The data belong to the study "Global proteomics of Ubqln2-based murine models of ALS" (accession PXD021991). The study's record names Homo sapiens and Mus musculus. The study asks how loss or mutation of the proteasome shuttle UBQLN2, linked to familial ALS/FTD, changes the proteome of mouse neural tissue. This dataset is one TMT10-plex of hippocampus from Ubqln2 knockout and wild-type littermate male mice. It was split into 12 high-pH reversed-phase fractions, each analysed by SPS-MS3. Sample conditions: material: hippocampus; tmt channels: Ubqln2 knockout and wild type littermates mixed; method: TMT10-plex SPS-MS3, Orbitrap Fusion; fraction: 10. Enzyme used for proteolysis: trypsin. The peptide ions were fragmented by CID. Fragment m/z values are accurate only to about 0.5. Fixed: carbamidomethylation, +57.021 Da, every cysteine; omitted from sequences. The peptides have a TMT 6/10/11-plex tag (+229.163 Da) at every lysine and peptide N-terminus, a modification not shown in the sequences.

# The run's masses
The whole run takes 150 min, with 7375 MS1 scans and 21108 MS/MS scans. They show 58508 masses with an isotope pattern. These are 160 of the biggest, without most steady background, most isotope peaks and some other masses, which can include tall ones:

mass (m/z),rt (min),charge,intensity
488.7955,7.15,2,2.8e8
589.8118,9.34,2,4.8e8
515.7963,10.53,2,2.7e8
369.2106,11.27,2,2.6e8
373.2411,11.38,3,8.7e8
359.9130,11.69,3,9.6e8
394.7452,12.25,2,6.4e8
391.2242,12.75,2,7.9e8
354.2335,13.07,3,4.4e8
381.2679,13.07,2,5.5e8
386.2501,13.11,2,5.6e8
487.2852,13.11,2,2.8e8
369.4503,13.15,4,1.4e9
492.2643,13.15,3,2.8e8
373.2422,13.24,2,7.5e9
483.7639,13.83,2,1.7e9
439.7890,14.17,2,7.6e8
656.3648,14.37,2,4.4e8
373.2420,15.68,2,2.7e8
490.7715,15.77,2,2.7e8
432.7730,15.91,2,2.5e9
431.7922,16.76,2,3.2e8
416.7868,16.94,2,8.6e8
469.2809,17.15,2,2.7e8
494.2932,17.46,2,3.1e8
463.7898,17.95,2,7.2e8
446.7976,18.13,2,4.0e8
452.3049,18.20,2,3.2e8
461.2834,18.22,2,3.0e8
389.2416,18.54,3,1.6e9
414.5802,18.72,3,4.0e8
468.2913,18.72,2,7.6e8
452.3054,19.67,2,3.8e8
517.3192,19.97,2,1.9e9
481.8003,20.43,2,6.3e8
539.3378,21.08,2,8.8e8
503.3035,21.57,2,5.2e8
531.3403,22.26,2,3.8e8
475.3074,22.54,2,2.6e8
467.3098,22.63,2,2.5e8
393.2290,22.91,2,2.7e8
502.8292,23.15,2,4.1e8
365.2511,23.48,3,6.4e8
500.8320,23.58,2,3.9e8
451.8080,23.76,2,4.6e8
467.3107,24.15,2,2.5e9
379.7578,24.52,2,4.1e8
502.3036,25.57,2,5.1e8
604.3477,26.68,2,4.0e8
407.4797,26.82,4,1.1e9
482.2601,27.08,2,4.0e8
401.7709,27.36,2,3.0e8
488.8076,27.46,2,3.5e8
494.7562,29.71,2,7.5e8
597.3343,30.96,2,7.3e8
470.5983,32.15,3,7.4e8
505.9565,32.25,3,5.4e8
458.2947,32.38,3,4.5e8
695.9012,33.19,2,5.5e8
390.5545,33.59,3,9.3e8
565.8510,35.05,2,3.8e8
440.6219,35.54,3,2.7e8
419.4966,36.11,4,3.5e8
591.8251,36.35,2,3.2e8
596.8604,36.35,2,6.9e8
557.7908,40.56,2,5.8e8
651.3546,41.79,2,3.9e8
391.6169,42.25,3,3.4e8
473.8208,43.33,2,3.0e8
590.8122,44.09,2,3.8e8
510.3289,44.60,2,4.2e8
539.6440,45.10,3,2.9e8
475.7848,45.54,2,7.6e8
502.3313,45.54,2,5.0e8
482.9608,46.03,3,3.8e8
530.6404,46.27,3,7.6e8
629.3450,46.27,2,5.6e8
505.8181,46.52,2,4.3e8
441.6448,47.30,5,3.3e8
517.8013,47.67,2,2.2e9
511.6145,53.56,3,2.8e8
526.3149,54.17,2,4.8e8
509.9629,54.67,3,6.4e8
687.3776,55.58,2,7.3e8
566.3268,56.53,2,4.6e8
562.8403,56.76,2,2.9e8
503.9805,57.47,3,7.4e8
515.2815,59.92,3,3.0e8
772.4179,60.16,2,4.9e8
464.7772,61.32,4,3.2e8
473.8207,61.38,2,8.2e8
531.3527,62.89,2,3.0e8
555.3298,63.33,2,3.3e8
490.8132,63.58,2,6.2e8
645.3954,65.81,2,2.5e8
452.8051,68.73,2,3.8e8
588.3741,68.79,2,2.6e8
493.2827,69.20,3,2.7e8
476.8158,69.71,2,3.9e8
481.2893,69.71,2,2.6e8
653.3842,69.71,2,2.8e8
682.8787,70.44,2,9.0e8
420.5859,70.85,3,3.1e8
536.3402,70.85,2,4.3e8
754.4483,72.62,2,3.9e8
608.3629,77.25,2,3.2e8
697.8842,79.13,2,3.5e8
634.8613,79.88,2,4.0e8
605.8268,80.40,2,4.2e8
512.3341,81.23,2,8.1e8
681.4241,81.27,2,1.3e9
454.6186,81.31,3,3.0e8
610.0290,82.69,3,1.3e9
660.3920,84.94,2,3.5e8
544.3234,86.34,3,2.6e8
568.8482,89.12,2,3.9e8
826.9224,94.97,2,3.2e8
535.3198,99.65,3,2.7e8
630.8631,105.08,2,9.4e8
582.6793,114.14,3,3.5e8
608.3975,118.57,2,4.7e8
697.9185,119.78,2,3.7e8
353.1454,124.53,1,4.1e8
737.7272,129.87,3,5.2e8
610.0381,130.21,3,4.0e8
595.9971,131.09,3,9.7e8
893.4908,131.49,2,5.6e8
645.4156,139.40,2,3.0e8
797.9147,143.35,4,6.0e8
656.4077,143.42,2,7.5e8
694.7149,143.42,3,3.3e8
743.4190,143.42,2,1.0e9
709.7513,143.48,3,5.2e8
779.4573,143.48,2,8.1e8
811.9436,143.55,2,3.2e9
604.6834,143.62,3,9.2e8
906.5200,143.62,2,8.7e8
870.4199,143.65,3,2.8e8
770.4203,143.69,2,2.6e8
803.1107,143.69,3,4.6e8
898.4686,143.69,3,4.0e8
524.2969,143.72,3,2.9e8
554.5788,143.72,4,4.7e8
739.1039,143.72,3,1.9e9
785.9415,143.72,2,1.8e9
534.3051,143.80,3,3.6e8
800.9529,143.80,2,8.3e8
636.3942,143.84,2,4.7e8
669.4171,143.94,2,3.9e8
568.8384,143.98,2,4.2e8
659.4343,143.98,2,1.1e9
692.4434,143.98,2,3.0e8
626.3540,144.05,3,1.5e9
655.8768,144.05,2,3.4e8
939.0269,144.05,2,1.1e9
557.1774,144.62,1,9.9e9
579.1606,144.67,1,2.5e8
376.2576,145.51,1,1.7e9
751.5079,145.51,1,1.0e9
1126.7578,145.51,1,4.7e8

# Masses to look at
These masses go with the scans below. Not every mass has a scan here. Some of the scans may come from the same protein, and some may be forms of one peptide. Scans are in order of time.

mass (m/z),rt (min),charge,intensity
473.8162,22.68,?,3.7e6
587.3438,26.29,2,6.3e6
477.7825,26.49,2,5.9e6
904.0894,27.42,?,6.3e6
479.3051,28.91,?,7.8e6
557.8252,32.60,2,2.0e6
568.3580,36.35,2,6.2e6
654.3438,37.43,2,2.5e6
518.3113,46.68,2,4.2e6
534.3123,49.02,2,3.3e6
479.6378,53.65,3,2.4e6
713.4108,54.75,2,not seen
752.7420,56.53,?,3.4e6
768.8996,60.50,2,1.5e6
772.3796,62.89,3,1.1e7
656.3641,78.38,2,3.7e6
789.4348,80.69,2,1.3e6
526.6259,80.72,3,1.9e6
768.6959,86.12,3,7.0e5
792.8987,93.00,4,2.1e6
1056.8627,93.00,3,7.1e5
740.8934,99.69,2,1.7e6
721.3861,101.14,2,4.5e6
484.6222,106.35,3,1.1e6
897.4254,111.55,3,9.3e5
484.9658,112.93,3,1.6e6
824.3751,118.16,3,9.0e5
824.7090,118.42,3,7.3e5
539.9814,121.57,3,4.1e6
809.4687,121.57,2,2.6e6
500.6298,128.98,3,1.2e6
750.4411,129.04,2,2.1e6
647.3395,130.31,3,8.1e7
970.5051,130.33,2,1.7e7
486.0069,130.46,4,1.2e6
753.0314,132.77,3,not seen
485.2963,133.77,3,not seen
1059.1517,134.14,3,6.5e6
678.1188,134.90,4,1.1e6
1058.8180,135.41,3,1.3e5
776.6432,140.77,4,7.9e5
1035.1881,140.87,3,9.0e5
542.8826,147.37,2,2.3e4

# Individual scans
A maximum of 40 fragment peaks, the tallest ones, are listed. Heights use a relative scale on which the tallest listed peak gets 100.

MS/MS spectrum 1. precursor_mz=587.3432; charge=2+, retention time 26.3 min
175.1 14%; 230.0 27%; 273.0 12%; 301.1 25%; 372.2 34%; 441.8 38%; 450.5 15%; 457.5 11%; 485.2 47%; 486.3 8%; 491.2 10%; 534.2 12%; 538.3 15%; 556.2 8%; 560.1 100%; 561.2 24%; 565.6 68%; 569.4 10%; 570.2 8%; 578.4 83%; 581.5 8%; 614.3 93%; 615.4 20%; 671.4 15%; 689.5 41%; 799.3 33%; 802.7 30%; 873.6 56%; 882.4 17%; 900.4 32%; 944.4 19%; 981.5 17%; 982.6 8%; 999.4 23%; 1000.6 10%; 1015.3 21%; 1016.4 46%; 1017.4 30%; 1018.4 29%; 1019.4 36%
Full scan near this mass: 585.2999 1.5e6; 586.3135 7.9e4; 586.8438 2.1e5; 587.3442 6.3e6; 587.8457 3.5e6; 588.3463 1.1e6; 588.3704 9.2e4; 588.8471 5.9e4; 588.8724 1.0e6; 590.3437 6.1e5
Proposed peptide: AAIEGQTVR (0.99)
Protein: Vacuolar protein sorting 13D (Vps13d, B1ART2)
Peaks accounted for: 175.1 y1, 273.0 a1, 301.1 b1, 372.2 b2, 485.2 b3, 486.3 b3 M+1, 560.1 y5, 561.2 y5 M+1, 578.4 precursor-H2O²⁺, 614.3 b4, 615.4 b4 M+1, 671.4 b5, 689.5 y6, 799.3 b6, 873.6 y8, 882.4 b7-H2O, 900.4 b7, 981.5 b8-H2O, 982.6 b8-H2O M+1, 999.4 b8, 1000.6 b8 M+1

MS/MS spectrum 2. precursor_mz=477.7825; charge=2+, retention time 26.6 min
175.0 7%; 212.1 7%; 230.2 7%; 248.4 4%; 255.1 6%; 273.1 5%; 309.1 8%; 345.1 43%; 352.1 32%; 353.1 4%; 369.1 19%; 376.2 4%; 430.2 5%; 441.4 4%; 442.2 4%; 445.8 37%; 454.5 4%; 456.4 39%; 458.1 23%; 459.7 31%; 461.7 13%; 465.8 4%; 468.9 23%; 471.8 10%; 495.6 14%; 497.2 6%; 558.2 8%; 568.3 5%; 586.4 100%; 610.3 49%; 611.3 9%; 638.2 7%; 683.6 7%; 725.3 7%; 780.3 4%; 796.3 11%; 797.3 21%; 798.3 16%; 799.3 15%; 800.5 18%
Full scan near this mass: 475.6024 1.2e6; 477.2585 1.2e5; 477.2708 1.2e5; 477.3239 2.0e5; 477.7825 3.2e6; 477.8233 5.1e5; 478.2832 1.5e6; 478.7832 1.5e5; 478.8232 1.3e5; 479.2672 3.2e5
Proposed peptide: no confident match

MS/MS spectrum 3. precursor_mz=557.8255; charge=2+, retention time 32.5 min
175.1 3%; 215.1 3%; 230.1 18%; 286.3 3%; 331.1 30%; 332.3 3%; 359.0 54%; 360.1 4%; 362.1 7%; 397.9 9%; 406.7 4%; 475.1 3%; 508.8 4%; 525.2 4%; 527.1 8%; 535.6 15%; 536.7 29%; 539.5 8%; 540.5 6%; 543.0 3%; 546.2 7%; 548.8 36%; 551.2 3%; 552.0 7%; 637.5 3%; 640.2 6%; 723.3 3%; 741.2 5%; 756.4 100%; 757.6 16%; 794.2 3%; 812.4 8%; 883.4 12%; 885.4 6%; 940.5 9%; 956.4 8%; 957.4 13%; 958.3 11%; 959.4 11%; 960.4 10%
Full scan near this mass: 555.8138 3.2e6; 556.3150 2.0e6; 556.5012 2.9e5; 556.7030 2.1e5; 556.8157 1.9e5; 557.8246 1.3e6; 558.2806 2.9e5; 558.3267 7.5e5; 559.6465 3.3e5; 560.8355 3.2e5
Proposed peptide: EPALTAAGR (0.99)
Protein: Interferon regulatory factor 2-binding protein 2 (Irf2bp2, E9Q1P8)
Peaks accounted for: 175.1 y1, 215.1 y2-NH3, 331.1 a1, 359.0 b1, 360.1 b1 M+1, 475.1 y5, 527.1 b3, 548.8 precursor-H2O²⁺, 640.2 b4, 723.3 b5-H2O, 756.4 y8, 757.6 y8 M+1, 812.4 b6, 883.4 b7, 940.5 b8

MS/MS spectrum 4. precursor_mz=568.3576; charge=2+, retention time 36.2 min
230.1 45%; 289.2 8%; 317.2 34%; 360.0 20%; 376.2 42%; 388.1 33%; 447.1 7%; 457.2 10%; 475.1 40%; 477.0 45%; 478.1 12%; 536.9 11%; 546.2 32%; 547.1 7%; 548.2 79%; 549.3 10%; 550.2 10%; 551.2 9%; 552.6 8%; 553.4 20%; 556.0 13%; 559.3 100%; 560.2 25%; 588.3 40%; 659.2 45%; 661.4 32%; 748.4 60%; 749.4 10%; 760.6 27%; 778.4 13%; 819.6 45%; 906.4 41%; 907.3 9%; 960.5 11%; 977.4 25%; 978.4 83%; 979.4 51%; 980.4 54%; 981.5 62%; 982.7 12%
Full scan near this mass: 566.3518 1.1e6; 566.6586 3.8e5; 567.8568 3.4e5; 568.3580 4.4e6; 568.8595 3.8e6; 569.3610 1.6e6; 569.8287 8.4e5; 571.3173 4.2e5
Proposed peptide: SASLATK (0.99)
Protein: Golgin subfamily A member 7B (GOLGA7B, Q9D428)
Peaks accounted for: 289.2 a1, 317.2 b1, 360.0 a2, 376.2 y1, 388.1 b2, 447.1 a3, 457.2 b3-H2O, 475.1 b3, 477.0 y2, 478.1 y2 M+1, 548.2 y3, 549.3 y3 M+1, 559.3 precursor-H2O²⁺, 588.3 b4, 659.2 b5, 661.4 y4, 748.4 y5, 749.4 y5 M+1, 819.6 y6

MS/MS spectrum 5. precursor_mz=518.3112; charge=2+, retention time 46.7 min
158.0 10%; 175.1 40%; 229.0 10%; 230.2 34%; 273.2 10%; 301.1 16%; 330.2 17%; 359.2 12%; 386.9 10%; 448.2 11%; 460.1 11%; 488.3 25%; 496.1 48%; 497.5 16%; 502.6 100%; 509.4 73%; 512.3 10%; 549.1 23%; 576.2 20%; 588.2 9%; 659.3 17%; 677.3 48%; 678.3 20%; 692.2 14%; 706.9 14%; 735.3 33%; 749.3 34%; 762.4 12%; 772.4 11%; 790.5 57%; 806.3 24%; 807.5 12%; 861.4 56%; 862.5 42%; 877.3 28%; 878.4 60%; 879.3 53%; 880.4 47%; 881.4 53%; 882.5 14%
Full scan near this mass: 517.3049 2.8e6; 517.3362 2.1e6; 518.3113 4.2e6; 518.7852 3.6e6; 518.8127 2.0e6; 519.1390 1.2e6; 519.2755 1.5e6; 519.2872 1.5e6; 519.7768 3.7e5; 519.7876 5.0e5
Proposed peptide: AFQTIAR (0.90); else AFQTLAR (0.05)
Mass alone cannot separate the I and L versions.
Protein: Ras-related protein Rab-7a (Rab7a, P51150) (or a close relative)
Peaks accounted for (first sequence): 158.0 y1-NH3, 175.1 y1, 229.0 y2-NH3, 273.2 a1, 301.1 b1, 359.2 y3, 448.2 b2, 460.1 y4, 509.4 precursor-H2O²⁺, 576.2 b3, 588.2 y5, 659.3 b4-H2O, 677.3 b4, 678.3 b4 M+1, 735.3 y6, 762.4 a5, 772.4 b5-H2O, 861.4 b6

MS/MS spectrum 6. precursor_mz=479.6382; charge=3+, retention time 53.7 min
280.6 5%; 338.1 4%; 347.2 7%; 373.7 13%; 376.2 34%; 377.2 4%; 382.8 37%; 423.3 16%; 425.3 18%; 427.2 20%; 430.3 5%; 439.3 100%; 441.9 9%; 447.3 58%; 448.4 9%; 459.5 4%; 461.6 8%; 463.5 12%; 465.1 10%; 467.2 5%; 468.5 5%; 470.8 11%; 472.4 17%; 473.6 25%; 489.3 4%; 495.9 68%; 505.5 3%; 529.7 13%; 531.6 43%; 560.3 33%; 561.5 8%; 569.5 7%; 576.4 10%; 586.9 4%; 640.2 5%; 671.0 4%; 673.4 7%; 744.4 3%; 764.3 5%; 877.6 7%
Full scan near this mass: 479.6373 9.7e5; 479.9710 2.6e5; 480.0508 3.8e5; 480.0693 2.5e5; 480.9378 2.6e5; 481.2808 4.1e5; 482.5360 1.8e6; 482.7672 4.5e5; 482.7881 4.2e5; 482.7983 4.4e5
Proposed peptide: HQPTAIIAK (0.99)
Protein: Transketolase (Tkt, P40142)
Peaks accounted for: 338.1 b4-H2O²⁺, 347.2 b4²⁺, 373.7 b5-H2O²⁺, 376.2 y1, 377.2 y1 M+1, 382.8 b5²⁺, 423.3 y6²⁺, 439.3 b6²⁺, 447.3 y2, 448.4 y2 M+1, 467.2 a2, 473.6 precursor-H2O³⁺, 495.9 b7²⁺, 531.6 b8²⁺, 560.3 y3, 673.4 y4, 744.4 y5, 764.3 b5, 877.6 b6

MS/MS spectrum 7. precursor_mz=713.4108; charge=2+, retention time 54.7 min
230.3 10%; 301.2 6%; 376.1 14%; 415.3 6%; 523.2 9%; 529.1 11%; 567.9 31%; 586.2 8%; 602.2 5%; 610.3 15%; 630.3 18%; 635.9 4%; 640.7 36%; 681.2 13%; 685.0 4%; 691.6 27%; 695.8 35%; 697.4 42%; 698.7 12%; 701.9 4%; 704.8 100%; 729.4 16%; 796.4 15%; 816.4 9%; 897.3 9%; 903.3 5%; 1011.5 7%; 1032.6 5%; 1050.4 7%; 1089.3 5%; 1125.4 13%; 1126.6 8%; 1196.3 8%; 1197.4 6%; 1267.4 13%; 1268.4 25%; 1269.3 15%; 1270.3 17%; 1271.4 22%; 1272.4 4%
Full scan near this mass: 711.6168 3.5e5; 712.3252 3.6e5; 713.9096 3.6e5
Proposed peptide: ANNTVSSFK (0.99)
Protein: Heat shock protein 105 kDa (Hsph1, Q61699)
Peaks accounted for: 301.2 b1, 376.1 y1, 415.3 b2, 523.2 y2, 529.1 b3, 602.2 a4, 610.3 y3, 630.3 b4, 697.4 y4, 729.4 b5, 796.4 y5, 816.4 b6, 897.3 y6, 903.3 b7, 1011.5 y7, 1032.6 b8-H2O, 1050.4 b8, 1125.4 y8

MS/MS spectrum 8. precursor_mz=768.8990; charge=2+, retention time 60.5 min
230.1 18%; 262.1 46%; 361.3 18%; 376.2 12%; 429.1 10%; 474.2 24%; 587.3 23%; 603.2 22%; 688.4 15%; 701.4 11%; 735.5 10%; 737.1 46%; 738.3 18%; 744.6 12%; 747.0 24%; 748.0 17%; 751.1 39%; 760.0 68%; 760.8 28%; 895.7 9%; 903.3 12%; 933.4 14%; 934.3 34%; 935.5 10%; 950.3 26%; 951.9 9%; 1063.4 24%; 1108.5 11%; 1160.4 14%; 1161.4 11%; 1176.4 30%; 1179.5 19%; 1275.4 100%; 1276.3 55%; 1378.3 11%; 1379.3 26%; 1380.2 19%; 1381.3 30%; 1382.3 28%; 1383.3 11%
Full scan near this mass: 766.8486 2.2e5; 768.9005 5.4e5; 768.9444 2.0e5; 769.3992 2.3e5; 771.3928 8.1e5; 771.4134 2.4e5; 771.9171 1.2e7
Proposed peptide: MLLTNTQEDSR (0.99)
Protein: Vacuolar protein sorting 13D (Vps13d, B1ART2)
Peaks accounted for: 262.1 y2, 361.3 b1, 474.2 b2, 587.3 b3, 688.4 b4, 760.0 precursor-H2O²⁺, 903.3 b6, 950.3 y8, 1063.4 y9, 1160.4 b8, 1161.4 b8 M+1, 1176.4 y10, 1275.4 b9, 1276.3 b9 M+1

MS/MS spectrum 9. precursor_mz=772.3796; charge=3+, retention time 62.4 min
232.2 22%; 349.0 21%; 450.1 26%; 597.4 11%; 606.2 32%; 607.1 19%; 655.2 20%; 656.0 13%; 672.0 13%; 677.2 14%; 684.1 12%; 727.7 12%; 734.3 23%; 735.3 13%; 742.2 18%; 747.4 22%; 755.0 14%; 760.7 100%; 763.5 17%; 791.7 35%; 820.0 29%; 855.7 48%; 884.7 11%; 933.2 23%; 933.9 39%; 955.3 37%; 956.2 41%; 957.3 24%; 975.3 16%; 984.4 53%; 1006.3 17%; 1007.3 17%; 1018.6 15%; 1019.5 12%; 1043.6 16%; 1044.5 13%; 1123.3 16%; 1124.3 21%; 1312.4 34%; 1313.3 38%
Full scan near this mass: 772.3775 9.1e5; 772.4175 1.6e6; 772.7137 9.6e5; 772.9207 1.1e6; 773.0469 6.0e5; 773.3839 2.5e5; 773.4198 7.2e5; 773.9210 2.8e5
Proposed peptide: PAQQDGEPAWGSGAGAGVTSSR (0.90)
Protein: Reticulon-1 (Rtn1, Q8K0T0)
Peaks accounted for: 349.0 y3, 450.1 y4, 606.2 y6, 655.2 b10²⁺, 677.2 y7, 684.1 b11²⁺, 727.7 b12²⁺, 734.3 y8, 735.3 y8 M+1, 791.7 b14²⁺, 820.0 b15²⁺, 855.7 b16²⁺, 933.9 b18²⁺, 955.3 b7, 975.3 b19-H2O²⁺ or b19-NH3²⁺, 984.4 b19²⁺, 1006.3 y12, 1018.6 b20-H2O²⁺, 1123.3 b9

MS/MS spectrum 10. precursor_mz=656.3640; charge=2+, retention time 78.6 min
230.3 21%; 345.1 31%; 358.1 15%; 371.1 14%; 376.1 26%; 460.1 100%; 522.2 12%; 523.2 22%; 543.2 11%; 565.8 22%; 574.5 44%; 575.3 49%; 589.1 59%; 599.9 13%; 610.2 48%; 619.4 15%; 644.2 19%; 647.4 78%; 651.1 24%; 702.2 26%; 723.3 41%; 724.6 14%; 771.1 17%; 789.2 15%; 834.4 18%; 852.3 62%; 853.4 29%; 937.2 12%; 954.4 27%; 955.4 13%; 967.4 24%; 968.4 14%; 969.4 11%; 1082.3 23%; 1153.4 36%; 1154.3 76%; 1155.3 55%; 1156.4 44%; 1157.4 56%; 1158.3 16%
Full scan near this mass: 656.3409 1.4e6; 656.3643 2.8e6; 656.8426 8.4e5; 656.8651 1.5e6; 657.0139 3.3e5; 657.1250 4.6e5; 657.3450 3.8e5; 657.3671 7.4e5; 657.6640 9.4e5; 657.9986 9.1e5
Proposed peptide: DDELSFK (0.90); else DDEISFK (0.10)
Mass alone cannot separate the I and L versions.
Protein: Abl interactor 1 (Abi1, Q8CBW3) (or a close relative)
Peaks accounted for (first sequence): 345.1 b1, 358.1 y1-H2O, 376.1 y1, 460.1 b2, 523.2 y2, 589.1 b3, 610.2 y3, 647.4 precursor-H2O²⁺, 702.2 b4, 723.3 y4, 789.2 b5, 834.4 y5-H2O, 852.3 y5, 853.4 y5 M+1, 967.4 y6, 968.4 y6 M+1

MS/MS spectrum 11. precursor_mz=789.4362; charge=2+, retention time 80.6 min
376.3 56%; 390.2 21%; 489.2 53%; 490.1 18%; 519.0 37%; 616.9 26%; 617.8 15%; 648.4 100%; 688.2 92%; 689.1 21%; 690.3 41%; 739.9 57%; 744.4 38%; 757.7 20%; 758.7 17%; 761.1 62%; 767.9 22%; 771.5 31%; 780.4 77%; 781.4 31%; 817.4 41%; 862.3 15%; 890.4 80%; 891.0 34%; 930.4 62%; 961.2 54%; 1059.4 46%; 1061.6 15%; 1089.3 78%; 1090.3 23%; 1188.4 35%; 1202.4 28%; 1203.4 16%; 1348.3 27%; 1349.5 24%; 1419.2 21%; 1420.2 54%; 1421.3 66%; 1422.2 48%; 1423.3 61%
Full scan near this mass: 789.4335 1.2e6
Proposed peptide: CEELEAQLK (0.99)
Protein: Coiled-coil domain-containing protein 92 (Ccdc92, Q8VDN4)
Peaks accounted for: 376.3 y1, 489.2 y2, 490.1 y2 M+1, 519.0 b2, 688.2 y4, 689.1 y4 M+1, 761.1 b4, 780.4 precursor-H2O²⁺, 817.4 y5, 930.4 y6, 961.2 b6, 1059.4 y7, 1089.3 b7, 1090.3 b7 M+1, 1188.4 y8, 1202.4 b8, 1203.4 b8 M+1

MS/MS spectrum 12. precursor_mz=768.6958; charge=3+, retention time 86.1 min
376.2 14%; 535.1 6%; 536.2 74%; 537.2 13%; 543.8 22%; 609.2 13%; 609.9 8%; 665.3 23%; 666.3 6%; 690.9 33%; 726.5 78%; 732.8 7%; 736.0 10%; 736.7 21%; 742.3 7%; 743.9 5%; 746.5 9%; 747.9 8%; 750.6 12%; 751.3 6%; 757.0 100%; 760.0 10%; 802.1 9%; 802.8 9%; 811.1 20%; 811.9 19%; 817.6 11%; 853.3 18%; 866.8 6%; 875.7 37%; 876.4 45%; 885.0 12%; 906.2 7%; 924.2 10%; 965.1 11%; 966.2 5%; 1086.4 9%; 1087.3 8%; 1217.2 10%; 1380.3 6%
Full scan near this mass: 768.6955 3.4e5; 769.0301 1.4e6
Proposed peptide: CPEGAGDAVMYASTECK (0.99)
Protein: Kelch-like ECH-associated protein 1 (Keap1, Q9Z2X8)
Peaks accounted for: 376.2 y1, 536.2 y2, 537.2 y2 M+1, 543.8 b9²⁺, 609.2 b10²⁺, 609.9 y8²⁺, 665.3 y3, 666.3 y3 M+1, 690.9 b11²⁺, 726.5 b12²⁺, 853.3 y5, 875.7 b15-H2O²⁺, 885.0 b15²⁺, 906.2 y6-H2O, 924.2 y6, 965.1 b16²⁺, 1086.4 b9

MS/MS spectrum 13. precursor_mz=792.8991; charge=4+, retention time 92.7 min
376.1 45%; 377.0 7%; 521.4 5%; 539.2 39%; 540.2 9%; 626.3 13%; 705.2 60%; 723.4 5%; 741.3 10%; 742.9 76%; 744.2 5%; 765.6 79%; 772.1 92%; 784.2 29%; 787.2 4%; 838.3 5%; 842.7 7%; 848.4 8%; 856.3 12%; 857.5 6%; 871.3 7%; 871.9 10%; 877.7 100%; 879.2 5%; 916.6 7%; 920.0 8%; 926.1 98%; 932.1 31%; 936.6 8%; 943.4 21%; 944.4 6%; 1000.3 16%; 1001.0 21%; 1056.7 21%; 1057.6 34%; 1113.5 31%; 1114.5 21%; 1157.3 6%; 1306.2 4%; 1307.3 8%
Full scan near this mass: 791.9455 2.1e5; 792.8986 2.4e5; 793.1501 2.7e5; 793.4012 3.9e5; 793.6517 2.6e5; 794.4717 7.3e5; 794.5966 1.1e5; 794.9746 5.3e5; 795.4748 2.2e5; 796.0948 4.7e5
Proposed peptide: VNTPGSQEEDSRPSSAQLLSDDSYK (0.99)
Protein: 480-kDa ankyrinG (Ank3, W6PPR4)
Peaks accounted for: 376.1 y1, 377.0 y1 M+1, 539.2 y2, 540.2 y2 M+1, 626.3 y3, 723.4 y4-H2O, 741.3 y4, 765.6 b12²⁺, 772.1 y12²⁺, 838.3 y5-H2O, 848.4 b14-H2O²⁺, 856.3 y5, 936.6 b16²⁺, 943.4 y6, 944.4 y6 M+1, 1001.0 b17²⁺, 1056.7 b18²⁺, 1113.5 b19²⁺, 1157.3 b20²⁺

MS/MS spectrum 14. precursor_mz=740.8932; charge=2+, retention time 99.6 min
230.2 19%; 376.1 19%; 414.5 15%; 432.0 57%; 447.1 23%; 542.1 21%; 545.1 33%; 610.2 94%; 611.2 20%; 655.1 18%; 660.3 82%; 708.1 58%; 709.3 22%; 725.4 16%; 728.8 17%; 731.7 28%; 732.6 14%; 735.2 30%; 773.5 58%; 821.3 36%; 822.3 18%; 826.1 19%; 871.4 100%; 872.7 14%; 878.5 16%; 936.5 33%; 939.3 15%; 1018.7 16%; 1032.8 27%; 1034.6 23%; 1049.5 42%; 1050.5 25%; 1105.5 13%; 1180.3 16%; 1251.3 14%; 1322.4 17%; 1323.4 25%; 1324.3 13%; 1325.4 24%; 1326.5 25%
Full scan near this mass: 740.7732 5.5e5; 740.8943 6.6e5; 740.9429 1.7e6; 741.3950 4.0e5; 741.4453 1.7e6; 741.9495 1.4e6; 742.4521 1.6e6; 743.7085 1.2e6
Proposed peptide: ALQITDFCQR (0.99)
Protein: Vacuolar protein sorting 13D (Vps13d, B1ART2)
Peaks accounted for: 542.1 b3, 610.2 y4, 611.2 y4 M+1, 655.1 b4, 708.1 y5-NH3, 709.3 y5-NH3 M+1, 725.4 y5, 731.7 precursor-H2O²⁺, 826.1 y6, 871.4 b6, 939.3 y7, 1018.7 b7, 1180.3 y9

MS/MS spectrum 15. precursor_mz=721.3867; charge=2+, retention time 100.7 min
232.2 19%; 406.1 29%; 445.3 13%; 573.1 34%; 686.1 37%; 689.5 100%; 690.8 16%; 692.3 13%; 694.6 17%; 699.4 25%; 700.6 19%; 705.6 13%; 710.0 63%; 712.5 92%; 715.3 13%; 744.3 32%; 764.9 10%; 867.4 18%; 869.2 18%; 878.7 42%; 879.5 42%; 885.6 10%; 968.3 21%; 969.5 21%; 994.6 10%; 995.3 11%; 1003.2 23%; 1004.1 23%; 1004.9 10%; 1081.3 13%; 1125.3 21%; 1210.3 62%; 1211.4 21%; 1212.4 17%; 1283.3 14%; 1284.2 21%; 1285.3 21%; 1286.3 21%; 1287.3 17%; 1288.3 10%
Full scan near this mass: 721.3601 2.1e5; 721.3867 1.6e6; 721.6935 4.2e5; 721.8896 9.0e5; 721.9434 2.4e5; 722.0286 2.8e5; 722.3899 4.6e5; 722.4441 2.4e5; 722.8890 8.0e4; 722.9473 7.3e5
Proposed peptide: SGAQFFTLEGR (0.99)
Protein: 480-kDa ankyrinG (Ank3, W6PPR4)
Peaks accounted for: 232.2 y2, 445.3 b3, 573.1 b4, 712.5 precursor-H2O²⁺, 867.4 b6, 869.2 y7, 968.3 b7, 1081.3 b8, 1125.3 y10, 1210.3 b9, 1211.4 b9 M+1

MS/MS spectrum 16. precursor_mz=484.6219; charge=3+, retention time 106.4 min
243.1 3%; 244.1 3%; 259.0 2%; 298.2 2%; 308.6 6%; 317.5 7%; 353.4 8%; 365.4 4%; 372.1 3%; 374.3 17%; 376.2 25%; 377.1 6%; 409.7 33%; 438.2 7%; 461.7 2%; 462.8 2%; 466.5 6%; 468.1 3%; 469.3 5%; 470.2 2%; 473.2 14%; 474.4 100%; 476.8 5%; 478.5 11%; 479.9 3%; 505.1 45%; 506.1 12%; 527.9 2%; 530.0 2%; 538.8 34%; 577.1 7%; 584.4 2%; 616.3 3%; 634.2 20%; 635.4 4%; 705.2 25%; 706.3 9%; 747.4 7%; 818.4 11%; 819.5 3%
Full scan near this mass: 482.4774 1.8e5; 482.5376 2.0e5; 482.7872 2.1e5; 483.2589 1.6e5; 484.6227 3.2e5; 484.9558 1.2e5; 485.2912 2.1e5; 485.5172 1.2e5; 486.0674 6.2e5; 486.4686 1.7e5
Proposed peptide: FTVQIEEK (0.98)
Protein: Vacuolar protein sorting 13D (Vps13d, B1ART2)
Peaks accounted for: 317.5 y3²⁺, 353.4 b4²⁺, 374.3 y4²⁺, 376.2 y1, 409.7 b5²⁺, 438.2 y5²⁺, 474.4 b6²⁺, 505.1 y2, 506.1 y2 M+1, 577.1 b3, 616.3 y3-H2O, 634.2 y3, 635.4 y3 M+1, 705.2 b4, 706.3 b4 M+1, 747.4 y4, 818.4 b5, 819.5 b5 M+1

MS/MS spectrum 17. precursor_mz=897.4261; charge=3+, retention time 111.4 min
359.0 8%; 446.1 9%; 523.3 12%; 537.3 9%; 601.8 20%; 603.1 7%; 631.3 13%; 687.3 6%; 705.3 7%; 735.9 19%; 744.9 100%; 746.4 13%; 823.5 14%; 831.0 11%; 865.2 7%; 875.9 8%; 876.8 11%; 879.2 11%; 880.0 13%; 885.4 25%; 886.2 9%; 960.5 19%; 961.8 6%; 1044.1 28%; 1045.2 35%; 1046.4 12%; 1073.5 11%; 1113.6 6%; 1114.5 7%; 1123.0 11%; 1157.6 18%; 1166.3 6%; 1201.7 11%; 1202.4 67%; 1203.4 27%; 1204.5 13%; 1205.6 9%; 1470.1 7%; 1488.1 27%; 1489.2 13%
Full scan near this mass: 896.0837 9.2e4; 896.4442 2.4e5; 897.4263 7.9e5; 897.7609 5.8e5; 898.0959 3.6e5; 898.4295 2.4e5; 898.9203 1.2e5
Proposed peptide: CGALSLELEPEGCPENTGTSPSR (0.90)
Protein: Heat shock 70 kDa protein 12B (Hspa12b, Q9CZJ2)
Peaks accounted for: 359.0 y3, 446.1 y4, 523.3 y10²⁺, 537.3 b8²⁺, 601.8 b9²⁺, 603.1 y11²⁺, 631.3 b4, 705.3 y7, 735.9 y14-H2O²⁺, 744.9 y14²⁺, 823.5 b13²⁺, 960.5 b7, 1044.1 b17²⁺, 1045.2 y10, 1046.4 y10 M+1, 1073.5 b8, 1113.6 y21-H2O²⁺, 1157.6 b20-H2O²⁺, 1166.3 b20²⁺, 1202.4 b9, 1203.4 b9 M+1

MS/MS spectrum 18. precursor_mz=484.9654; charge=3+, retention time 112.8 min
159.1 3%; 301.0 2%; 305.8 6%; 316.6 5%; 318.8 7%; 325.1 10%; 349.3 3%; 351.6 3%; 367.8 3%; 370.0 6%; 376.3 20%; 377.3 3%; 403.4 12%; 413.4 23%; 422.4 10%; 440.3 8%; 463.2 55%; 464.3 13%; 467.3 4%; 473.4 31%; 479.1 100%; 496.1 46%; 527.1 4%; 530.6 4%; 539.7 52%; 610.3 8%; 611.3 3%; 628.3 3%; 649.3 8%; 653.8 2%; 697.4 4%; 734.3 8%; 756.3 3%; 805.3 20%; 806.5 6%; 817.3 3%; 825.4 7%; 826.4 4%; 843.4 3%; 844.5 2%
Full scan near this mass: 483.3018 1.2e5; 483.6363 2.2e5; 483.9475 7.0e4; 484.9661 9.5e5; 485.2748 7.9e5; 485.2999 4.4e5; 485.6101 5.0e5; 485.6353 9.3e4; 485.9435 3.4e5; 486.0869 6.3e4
Proposed peptide: IALTQSFSK (0.99)
Protein: Disco-interacting protein 2 homolog C (DIP2C, Q9Y2E4, Homo sapiens) (or a close relative)
Peaks accounted for: 349.3 y4²⁺, 376.3 y1, 377.3 y1 M+1, 413.4 y5²⁺ or b6-H2O²⁺, 422.4 b6²⁺, 463.2 y2, 464.3 y2 M+1, 479.1 precursor-H2O³⁺, 496.1 b7²⁺, 527.1 b3, 539.7 b8²⁺, 628.3 b4, 697.4 y4, 756.3 b5, 825.4 y5, 843.4 b6

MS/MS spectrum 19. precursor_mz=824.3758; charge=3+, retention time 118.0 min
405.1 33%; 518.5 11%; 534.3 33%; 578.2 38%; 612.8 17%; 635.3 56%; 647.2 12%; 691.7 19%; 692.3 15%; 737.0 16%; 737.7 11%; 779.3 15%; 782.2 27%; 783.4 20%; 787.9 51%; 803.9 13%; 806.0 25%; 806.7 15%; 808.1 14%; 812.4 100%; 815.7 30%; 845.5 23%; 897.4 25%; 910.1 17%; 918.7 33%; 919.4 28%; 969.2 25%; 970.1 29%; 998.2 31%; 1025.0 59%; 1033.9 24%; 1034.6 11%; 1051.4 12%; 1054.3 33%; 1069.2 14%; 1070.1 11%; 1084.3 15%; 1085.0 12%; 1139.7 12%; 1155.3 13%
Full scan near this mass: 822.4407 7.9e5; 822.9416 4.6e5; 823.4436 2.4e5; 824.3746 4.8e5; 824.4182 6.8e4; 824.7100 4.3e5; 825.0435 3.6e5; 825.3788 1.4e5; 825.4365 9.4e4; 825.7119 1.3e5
Proposed peptide: STSSIDSFTSCATDFTETER (0.90)
Protein: Potassium voltage-gated channel subfamily B member 2 (Kcnb2, A6H8H5)
Peaks accounted for: 405.1 y3, 534.3 y4, 612.8 b10-H2O²⁺, 635.3 y5, 737.7 b12²⁺, 782.2 y6, 787.9 b13²⁺, 845.5 b14²⁺, 897.4 y7, 910.1 b15-H2O²⁺, 918.7 b15²⁺, 998.2 y8, 1025.0 b17-H2O²⁺, 1033.9 b17²⁺, 1051.4 y9-H2O, 1054.3 b8, 1069.2 y9 or y19-H2O²⁺, 1084.3 b18²⁺

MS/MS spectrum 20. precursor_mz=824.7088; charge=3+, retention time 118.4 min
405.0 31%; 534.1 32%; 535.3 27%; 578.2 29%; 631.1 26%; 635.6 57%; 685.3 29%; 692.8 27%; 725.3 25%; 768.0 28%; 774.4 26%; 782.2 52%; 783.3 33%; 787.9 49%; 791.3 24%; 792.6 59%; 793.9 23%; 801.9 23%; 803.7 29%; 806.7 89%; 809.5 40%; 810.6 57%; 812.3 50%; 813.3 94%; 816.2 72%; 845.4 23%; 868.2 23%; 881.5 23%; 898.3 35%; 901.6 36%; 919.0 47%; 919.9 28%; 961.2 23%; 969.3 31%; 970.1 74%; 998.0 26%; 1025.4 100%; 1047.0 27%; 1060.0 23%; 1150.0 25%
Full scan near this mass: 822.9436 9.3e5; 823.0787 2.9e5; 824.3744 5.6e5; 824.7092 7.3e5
Proposed peptide: STSSIDSFTSCATDFTETER via the M+1 peak (0.90)
Protein: Potassium voltage-gated channel subfamily B member 2 (Kcnb2, A6H8H5)
Peaks accounted for: 405.0 y3, 534.1 y4, 578.2 b9²⁺, 692.8 b11-H2O²⁺, 782.2 y6, 783.3 y6 M+1, 787.9 b13²⁺, 845.4 b14²⁺, 919.0 b15²⁺, 969.3 b16²⁺

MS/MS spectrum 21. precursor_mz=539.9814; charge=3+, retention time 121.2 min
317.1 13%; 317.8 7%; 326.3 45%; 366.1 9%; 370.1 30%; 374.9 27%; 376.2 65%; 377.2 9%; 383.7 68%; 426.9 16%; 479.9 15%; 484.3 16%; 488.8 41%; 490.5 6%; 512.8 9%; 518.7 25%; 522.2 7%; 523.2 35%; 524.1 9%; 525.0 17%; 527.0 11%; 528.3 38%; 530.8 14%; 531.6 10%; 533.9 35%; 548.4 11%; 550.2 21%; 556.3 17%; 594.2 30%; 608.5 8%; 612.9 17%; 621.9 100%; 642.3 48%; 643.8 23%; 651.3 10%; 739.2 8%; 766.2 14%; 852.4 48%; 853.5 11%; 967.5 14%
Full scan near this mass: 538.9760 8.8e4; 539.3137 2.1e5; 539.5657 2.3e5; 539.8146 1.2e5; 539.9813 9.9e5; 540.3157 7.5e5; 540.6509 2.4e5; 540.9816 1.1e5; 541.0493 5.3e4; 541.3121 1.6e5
Proposed peptide: ILADPLDQM[Oxidation]K (0.99)
Protein: Reticulon-1 (Rtn1, Q8K0T0)
Peaks accounted for: 326.3 y3²⁺, 370.1 b5²⁺, 376.2 y1, 377.2 y1 M+1, 383.7 y4²⁺, 426.9 b6²⁺, 484.3 b7²⁺, 488.8 y6²⁺, 523.2 y2, 524.1 y2 M+1, 533.9 precursor-H2O³⁺, 548.4 b8²⁺, 612.9 b9-H2O²⁺, 621.9 b9²⁺, 642.3 b4, 651.3 y3, 739.2 b5, 766.2 y4, 852.4 b6, 853.5 b6 M+1, 967.5 b7

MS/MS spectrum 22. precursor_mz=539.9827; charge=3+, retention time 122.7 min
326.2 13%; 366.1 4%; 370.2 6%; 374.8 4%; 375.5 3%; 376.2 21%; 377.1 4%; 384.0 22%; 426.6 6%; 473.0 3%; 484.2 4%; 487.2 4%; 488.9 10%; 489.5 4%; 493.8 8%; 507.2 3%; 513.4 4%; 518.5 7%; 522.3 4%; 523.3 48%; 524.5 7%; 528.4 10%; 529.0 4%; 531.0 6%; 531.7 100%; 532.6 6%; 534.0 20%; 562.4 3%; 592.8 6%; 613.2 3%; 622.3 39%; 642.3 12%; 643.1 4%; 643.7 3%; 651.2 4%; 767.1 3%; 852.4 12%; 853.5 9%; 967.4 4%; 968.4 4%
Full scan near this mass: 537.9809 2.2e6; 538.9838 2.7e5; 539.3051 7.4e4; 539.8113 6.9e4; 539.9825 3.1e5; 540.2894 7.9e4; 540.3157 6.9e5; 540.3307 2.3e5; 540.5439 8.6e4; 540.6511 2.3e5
Same precursor as scan 21, but 2 min later. Shared peaks include scan 21's b7²⁺, b9²⁺, y1, y2, y3, y3²⁺, y4²⁺ and y6²⁺.
Proposed peptide: ILADPLDQM[Oxidation]K (0.95)
Protein: Reticulon-1 (Rtn1, Q8K0T0)
Peaks accounted for: 326.2 y3²⁺, 370.2 b5²⁺, 376.2 y1, 377.1 y1 M+1, 384.0 y4²⁺, 484.2 b7²⁺, 488.9 y6²⁺, 523.3 y2, 534.0 precursor-H2O³⁺, 622.3 b9²⁺, 642.3 b4, 651.2 y3, 852.4 b6, 967.4 b7

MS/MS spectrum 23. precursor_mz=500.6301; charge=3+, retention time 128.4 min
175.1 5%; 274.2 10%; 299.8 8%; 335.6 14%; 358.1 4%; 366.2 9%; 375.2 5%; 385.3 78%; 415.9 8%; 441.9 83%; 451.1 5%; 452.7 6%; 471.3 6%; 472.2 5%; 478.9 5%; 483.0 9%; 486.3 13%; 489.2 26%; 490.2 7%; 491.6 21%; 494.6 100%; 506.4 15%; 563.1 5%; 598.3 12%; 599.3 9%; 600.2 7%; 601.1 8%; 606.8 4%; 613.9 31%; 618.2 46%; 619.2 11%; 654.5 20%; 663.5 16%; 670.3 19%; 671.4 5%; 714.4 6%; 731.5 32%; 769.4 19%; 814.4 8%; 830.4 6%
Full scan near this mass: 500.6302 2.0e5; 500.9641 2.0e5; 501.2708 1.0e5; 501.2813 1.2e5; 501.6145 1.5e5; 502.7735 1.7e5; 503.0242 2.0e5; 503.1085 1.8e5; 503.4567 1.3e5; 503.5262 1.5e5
Proposed peptide: NAAIAVLENTVR (0.99)
Protein: Coiled-coil domain-containing protein 92 (Ccdc92, Q8VDN4)
Peaks accounted for: 175.1 y1, 274.2 y2, 366.2 y6²⁺, 375.2 y3, 385.3 b6²⁺, 415.9 y7²⁺, 441.9 b7²⁺, 451.1 y8²⁺, 471.3 y4-H2O, 486.3 b3, 489.2 y4, 490.2 y4 M+1, 494.6 precursor-H2O³⁺, 506.4 b8²⁺, 613.9 b10²⁺, 618.2 y5, 619.2 y5 M+1, 654.5 b11-H2O²⁺, 663.5 b11²⁺, 670.3 b5, 671.4 b5 M+1, 714.4 y6-NH3, 731.5 y6, 769.4 b6, 830.4 y7

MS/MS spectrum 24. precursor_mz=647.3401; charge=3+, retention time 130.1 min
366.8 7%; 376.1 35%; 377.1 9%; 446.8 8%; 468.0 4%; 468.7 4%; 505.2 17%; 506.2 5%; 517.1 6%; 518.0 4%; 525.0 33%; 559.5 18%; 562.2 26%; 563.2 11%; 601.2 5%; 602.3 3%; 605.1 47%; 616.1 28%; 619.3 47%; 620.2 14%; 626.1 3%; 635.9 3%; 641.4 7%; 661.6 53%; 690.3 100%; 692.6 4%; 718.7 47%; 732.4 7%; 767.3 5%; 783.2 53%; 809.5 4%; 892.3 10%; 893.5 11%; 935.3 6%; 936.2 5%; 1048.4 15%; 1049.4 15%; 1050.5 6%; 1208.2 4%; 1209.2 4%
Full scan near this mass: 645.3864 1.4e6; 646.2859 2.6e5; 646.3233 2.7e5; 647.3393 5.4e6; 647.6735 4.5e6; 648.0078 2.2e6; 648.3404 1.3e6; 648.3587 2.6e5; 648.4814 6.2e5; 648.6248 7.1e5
Proposed peptide: VDSCPFICLGGEK (0.99)
Protein: Isoform 4 of Microtubule-associated protein 4 (Map4, P27546-4) (or a close relative)
Peaks accounted for: 366.8 y5²⁺, 376.1 y1, 377.1 y1 M+1, 446.8 y6²⁺, 505.2 y2, 506.2 y2 M+1, 525.0 b7²⁺, 562.2 y3, 563.2 y3 M+1, 601.2 y4-H2O, 605.1 b8²⁺, 616.1 y9-H2O²⁺, 619.3 y4, 620.2 y4 M+1, 641.4 precursor-H2O³⁺, 661.6 b9²⁺, 690.3 b10²⁺, 718.7 b11²⁺, 732.4 y5, 783.2 b12²⁺, 892.3 y6, 935.3 b6, 936.2 b6 M+1, 1048.4 b7

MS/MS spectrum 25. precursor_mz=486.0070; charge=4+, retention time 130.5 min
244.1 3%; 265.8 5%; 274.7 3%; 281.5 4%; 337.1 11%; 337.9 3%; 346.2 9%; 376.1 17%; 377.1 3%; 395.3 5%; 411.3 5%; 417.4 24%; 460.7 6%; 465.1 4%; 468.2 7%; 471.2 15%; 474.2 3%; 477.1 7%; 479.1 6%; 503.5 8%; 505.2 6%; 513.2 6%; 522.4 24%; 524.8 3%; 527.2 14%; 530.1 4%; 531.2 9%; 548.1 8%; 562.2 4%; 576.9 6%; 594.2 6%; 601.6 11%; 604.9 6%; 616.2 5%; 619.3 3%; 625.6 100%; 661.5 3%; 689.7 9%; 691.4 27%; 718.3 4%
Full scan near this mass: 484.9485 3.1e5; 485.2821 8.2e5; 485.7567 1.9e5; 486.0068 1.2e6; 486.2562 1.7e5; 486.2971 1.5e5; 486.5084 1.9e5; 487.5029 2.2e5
Proposed peptide: VDSCPFICLGGEK via the M+1 peak (0.99)
Protein: Isoform 4 of Microtubule-associated protein 4 (Map4, P27546-4) (or a close relative)
Peaks accounted for: 346.2 b4²⁺, 376.1 y1, 377.1 y1 M+1, 505.2 y2, 513.2 b3-H2O, 531.2 b3, 562.2 y3, 576.9 y8²⁺, 619.3 y4, 625.6 y9²⁺, 689.7 b10²⁺, 691.4 b4

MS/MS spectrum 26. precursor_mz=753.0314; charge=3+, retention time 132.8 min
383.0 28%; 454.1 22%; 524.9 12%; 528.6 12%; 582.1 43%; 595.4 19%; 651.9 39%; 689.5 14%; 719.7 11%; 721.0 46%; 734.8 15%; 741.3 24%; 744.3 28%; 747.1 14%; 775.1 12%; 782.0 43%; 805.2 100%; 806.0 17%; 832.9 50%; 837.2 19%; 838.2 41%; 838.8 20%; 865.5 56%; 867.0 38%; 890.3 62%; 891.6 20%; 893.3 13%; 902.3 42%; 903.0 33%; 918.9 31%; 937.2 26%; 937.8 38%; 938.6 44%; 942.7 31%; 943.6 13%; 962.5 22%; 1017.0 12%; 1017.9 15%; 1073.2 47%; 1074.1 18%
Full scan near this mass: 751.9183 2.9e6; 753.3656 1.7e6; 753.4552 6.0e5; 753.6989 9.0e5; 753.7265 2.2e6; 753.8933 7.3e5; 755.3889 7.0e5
Proposed peptide: QAFTDVATGSLGQGLGAACGM[Oxidation] (0.90)
Protein: Transketolase (Tkt, P40142)
Peaks accounted for: 383.0 y3, 454.1 y4, 524.9 y5, 582.1 y6, 595.4 b10-H2O²⁺, 651.9 b11-H2O²⁺, 689.5 b12²⁺, 747.1 precursor-H2O³⁺, 782.0 b14²⁺, 838.8 b15²⁺, 867.0 b16²⁺, 891.6 b6, 902.3 b17²⁺, 937.8 b18²⁺, 962.5 b7, 1017.9 b19²⁺

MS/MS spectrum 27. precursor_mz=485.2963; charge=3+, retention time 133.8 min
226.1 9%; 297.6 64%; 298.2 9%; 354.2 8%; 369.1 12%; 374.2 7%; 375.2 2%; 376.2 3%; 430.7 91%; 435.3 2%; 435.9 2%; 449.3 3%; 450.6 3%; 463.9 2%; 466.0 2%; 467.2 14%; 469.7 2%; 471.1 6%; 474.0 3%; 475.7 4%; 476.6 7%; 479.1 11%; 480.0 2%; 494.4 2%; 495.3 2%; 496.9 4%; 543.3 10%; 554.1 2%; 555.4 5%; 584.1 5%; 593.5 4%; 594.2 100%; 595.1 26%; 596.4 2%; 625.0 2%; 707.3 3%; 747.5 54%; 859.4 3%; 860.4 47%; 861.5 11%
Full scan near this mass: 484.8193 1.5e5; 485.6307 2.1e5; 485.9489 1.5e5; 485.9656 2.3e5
Proposed peptide: LIGAYLPQPPR (0.99)
Protein: Disco-interacting protein 2 homolog C (DIP2C, Q9Y2E4, Homo sapiens)
Peaks accounted for: 297.6 y5²⁺, 354.2 y6²⁺, 369.1 y3, 374.2 b5²⁺, 430.7 b6²⁺, 471.1 y8²⁺, 543.3 b8²⁺, 584.1 b4, 594.2 y5, 595.1 y5 M+1, 707.3 y6, 860.4 b6, 861.5 b6 M+1

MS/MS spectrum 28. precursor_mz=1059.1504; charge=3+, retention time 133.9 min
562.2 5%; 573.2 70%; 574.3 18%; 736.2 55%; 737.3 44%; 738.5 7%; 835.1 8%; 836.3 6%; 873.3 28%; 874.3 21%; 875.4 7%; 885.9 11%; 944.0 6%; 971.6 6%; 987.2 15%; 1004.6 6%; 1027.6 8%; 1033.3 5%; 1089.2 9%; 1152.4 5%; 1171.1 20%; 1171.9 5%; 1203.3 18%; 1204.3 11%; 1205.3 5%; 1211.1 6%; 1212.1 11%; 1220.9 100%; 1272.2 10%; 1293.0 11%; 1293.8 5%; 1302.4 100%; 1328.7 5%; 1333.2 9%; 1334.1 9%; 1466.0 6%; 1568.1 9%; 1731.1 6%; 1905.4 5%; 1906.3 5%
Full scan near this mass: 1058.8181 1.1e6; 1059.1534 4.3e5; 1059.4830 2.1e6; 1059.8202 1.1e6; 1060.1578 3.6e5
Proposed peptide: TACPTITNDPDCQ[Deamidated]SLCFEVYPETAR (0.65); else TACPTITN[Deamidated]DPDCQSLCFEVYPETAR (0.15)
The peaks do not settle the modification site.
Protein: Isoform 2 of Sodium/potassium/calcium exchanger 2 (Slc24a2, Q8BUN9-2) (or a close relative), if the peptide is right
Peaks accounted for (first sequence): 562.2 b3, 573.2 y5, 574.3 y5 M+1, 736.2 y6, 835.1 y7, 836.3 y7 M+1, 873.3 b6, 944.0 b15-H2O²⁺, 987.2 y16²⁺, 1033.3 b16²⁺, 1152.4 y19²⁺, 1171.1 b18²⁺, 1203.3 b9, 1204.3 b9 M+1, 1220.9 b19²⁺, 1293.0 b20-H2O²⁺, 1302.4 b20²⁺, 1466.0 b23²⁺

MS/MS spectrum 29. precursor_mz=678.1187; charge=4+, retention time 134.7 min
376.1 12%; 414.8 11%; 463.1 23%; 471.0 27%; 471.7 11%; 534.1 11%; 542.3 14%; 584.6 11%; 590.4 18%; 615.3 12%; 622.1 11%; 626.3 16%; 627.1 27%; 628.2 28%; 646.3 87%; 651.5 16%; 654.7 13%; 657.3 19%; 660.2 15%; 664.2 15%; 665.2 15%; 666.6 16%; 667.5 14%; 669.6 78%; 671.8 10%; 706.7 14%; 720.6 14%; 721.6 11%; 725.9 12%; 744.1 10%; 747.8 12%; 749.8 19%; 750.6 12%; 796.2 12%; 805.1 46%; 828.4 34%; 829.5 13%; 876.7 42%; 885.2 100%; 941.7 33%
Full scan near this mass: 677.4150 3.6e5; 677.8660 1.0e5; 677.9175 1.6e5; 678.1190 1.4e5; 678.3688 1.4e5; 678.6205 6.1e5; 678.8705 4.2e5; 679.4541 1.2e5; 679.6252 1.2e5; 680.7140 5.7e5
Proposed peptide: NGVDVNICNQNGLNALHLASK (0.99)
Protein: 480-kDa ankyrinG (Ank3, W6PPR4)
Peaks accounted for: 376.1 y1, 463.1 y2, 534.1 y3, 615.3 b4, 627.1 y10²⁺, 628.2 y15³⁺, 720.6 b11-H2O²⁺, 747.8 y12²⁺, 805.1 y13²⁺, 828.4 b6, 829.5 b6 M+1, 885.2 y14²⁺, 941.7 y15²⁺

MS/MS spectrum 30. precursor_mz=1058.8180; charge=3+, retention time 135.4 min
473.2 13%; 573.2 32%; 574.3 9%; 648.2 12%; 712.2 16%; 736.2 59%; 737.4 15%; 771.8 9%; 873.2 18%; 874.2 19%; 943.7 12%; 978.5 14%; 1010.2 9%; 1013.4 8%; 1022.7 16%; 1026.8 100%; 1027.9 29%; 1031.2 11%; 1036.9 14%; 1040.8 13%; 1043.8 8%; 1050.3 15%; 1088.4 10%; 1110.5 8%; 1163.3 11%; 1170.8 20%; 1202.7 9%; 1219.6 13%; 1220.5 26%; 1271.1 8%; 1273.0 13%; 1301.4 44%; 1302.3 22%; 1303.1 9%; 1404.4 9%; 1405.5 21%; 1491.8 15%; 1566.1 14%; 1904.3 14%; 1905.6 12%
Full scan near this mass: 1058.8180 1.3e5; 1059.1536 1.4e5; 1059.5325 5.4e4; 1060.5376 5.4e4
Proposed peptide: TACPTITNDPDCQSLCFEVYPETAR (0.60)
Protein: Isoform 2 of Sodium/potassium/calcium exchanger 2 (Slc24a2, Q8BUN9-2) (or a close relative), if the peptide is right
Peaks accounted for: 573.2 y5, 574.3 y5 M+1, 736.2 y6, 873.2 b6, 1043.8 y17²⁺, 1088.4 b8, 1170.8 b18²⁺, 1220.5 b19²⁺, 1301.4 b20²⁺, 1405.5 b22-H2O²⁺, 1491.8 b24-H2O²⁺

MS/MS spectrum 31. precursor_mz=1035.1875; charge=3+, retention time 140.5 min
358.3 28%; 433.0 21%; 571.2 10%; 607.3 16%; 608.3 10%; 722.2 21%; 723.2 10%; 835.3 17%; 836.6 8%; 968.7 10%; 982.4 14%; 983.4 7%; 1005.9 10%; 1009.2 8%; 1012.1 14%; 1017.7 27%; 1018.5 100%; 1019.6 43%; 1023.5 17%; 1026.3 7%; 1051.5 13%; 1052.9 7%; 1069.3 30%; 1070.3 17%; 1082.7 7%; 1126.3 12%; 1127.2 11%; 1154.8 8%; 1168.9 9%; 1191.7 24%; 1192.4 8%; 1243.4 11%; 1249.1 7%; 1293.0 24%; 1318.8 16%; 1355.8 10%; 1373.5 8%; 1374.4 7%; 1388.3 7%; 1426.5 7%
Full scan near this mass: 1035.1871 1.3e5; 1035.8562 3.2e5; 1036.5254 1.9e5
Proposed peptide: QPPSPQGSPEDDTLEQVSFLDSSGK (0.90)
Protein: 480-kDa ankyrinG (Ank3, W6PPR4)
Peaks accounted for: 433.0 y2, 607.3 y4, 722.2 y5, 723.2 y5 M+1, 835.3 y6, 968.7 b16²⁺, 982.4 y7, 983.4 y7 M+1, 1018.5 b17²⁺, 1051.5 y8-H2O, 1069.3 y8, 1070.3 y8 M+1, 1191.7 b20²⁺, 1249.1 b21²⁺, 1293.0 b22²⁺, 1373.5 y24²⁺

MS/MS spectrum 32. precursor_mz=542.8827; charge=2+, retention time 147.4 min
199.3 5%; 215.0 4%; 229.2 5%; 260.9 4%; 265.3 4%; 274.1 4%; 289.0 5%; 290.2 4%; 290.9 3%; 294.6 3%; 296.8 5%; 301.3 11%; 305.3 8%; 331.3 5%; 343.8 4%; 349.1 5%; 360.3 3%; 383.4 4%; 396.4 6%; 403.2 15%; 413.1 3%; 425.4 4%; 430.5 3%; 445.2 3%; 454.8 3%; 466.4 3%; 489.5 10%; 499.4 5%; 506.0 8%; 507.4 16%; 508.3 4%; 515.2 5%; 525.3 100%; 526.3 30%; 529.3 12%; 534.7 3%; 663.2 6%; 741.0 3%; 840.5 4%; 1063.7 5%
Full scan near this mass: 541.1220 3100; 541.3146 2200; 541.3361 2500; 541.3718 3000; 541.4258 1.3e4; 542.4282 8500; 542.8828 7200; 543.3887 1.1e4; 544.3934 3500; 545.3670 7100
Proposed peptide: unassigned

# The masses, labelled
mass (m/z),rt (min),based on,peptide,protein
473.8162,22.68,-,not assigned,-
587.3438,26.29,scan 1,AAIEGQTVR,Vps13d
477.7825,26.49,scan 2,not assigned,-
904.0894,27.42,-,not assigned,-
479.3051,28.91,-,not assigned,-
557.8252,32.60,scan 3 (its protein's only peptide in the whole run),EPALTAAGR,Irf2bp2 (rests on one peptide)
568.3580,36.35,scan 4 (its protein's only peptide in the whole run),SASLATK,GOLGA7B (rests on one peptide)
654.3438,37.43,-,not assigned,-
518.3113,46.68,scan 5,AFQTIAR,Rab7a (or a close relative)
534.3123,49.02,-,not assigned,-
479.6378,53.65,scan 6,HQPTAIIAK,Tkt
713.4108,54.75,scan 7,ANNTVSSFK,Hsph1
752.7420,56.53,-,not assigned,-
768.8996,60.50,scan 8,MLLTNTQEDSR,Vps13d
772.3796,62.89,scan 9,PAQQDGEPAWGSGAGAGVTSSR,Rtn1
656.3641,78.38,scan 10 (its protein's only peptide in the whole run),DDELSFK,Abi1 (or a close relative) (rests on one peptide)
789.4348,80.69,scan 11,CEELEAQLK,Ccdc92
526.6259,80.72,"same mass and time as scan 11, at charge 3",CEELEAQLK,Ccdc92
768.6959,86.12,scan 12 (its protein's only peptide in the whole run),CPEGAGDAVMYASTECK,Keap1 (rests on one peptide)
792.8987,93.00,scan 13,VNTPGSQEEDSRPSSAQLLSDDSYK,Ank3
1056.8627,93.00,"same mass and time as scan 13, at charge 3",VNTPGSQEEDSRPSSAQLLSDDSYK,Ank3
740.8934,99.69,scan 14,ALQITDFCQR,Vps13d
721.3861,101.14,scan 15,SGAQFFTLEGR,Ank3
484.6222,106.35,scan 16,FTVQIEEK,Vps13d
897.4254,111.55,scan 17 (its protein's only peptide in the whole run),CGALSLELEPEGCPENTGTSPSR,Hspa12b (rests on one peptide)
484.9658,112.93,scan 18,IALTQSFSK,DIP2C (or a close relative)
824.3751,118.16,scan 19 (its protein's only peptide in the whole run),STSSIDSFTSCATDFTETER,Kcnb2 (rests on one peptide)
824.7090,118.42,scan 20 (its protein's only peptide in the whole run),STSSIDSFTSCATDFTETER via the M+1 peak,Kcnb2 (rests on one peptide)
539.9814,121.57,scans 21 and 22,ILADPLDQM[Oxidation]K,Rtn1
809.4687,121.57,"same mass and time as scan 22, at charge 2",ILADPLDQM[Oxidation]K,Rtn1
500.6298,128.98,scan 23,NAAIAVLENTVR,Ccdc92
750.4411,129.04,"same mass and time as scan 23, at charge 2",NAAIAVLENTVR,Ccdc92
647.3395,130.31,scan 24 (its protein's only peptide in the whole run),VDSCPFICLGGEK,Map4 (or a close relative) (rests on one peptide)
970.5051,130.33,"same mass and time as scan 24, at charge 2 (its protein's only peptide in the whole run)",VDSCPFICLGGEK,Map4 (or a close relative) (rests on one peptide)
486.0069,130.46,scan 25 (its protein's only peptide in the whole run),VDSCPFICLGGEK via the M+1 peak,Map4 (or a close relative) (rests on one peptide)
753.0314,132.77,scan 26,QAFTDVATGSLGQGLGAACGM[Oxidation],Tkt
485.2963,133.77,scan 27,LIGAYLPQPPR,DIP2C
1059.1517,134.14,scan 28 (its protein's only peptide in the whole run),TACPTITNDPDCQ[Deamidated]SLCFEVYPETAR (uncertain),"Slc24a2 (or a close relative), if the peptide is right (rests on one peptide)"
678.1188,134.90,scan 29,NGVDVNICNQNGLNALHLASK,Ank3
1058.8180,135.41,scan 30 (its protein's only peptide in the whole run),TACPTITNDPDCQSLCFEVYPETAR (uncertain),"Slc24a2 (or a close relative), if the peptide is right (rests on one peptide)"
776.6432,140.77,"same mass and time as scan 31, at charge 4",QPPSPQGSPEDDTLEQVSFLDSSGK,Ank3
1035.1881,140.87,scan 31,QPPSPQGSPEDDTLEQVSFLDSSGK,Ank3
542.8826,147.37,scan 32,not assigned,-

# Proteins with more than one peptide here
- Scans 1, 8, 14 and 16: 4 peptides of Vacuolar protein sorting 13D (Vps13d, B1ART2). These scans cover residues 740-750, 2006-2014, 3789-3798 and 3939-3946 of its 4390 residues.
- Scans 6 and 26: 2 peptides of Transketolase (Tkt, P40142). These scans cover residues 115-135 and 233-241 of its 623 residues.
- Scans 9, 21 and 22: 2 peptides of Reticulon-1 (Rtn1, Q8K0T0). These scans cover residues 40-61 and 181-190 of its 780 residues.
- Scans 11 and 23: 2 peptides of Coiled-coil domain-containing protein 92 (Ccdc92, Q8VDN4). These scans cover residues 71-79 and 96-107 of its 314 residues.
- Scans 13, 15, 29 and 31: 4 peptides of 480-kDa ankyrinG (Ank3, W6PPR4). These scans cover residues 63-83, 2402-2426, 3120-3144 and 3471-3481 of its 4332 residues.
- Scans 18 and 27: 2 peptides of Disco-interacting protein 2 homolog C (DIP2C, Q9Y2E4, Homo sapiens). These scans cover residues 43-53 and 1273-1281 of its 1556 residues. 1 of the peptides could also come from a close relative.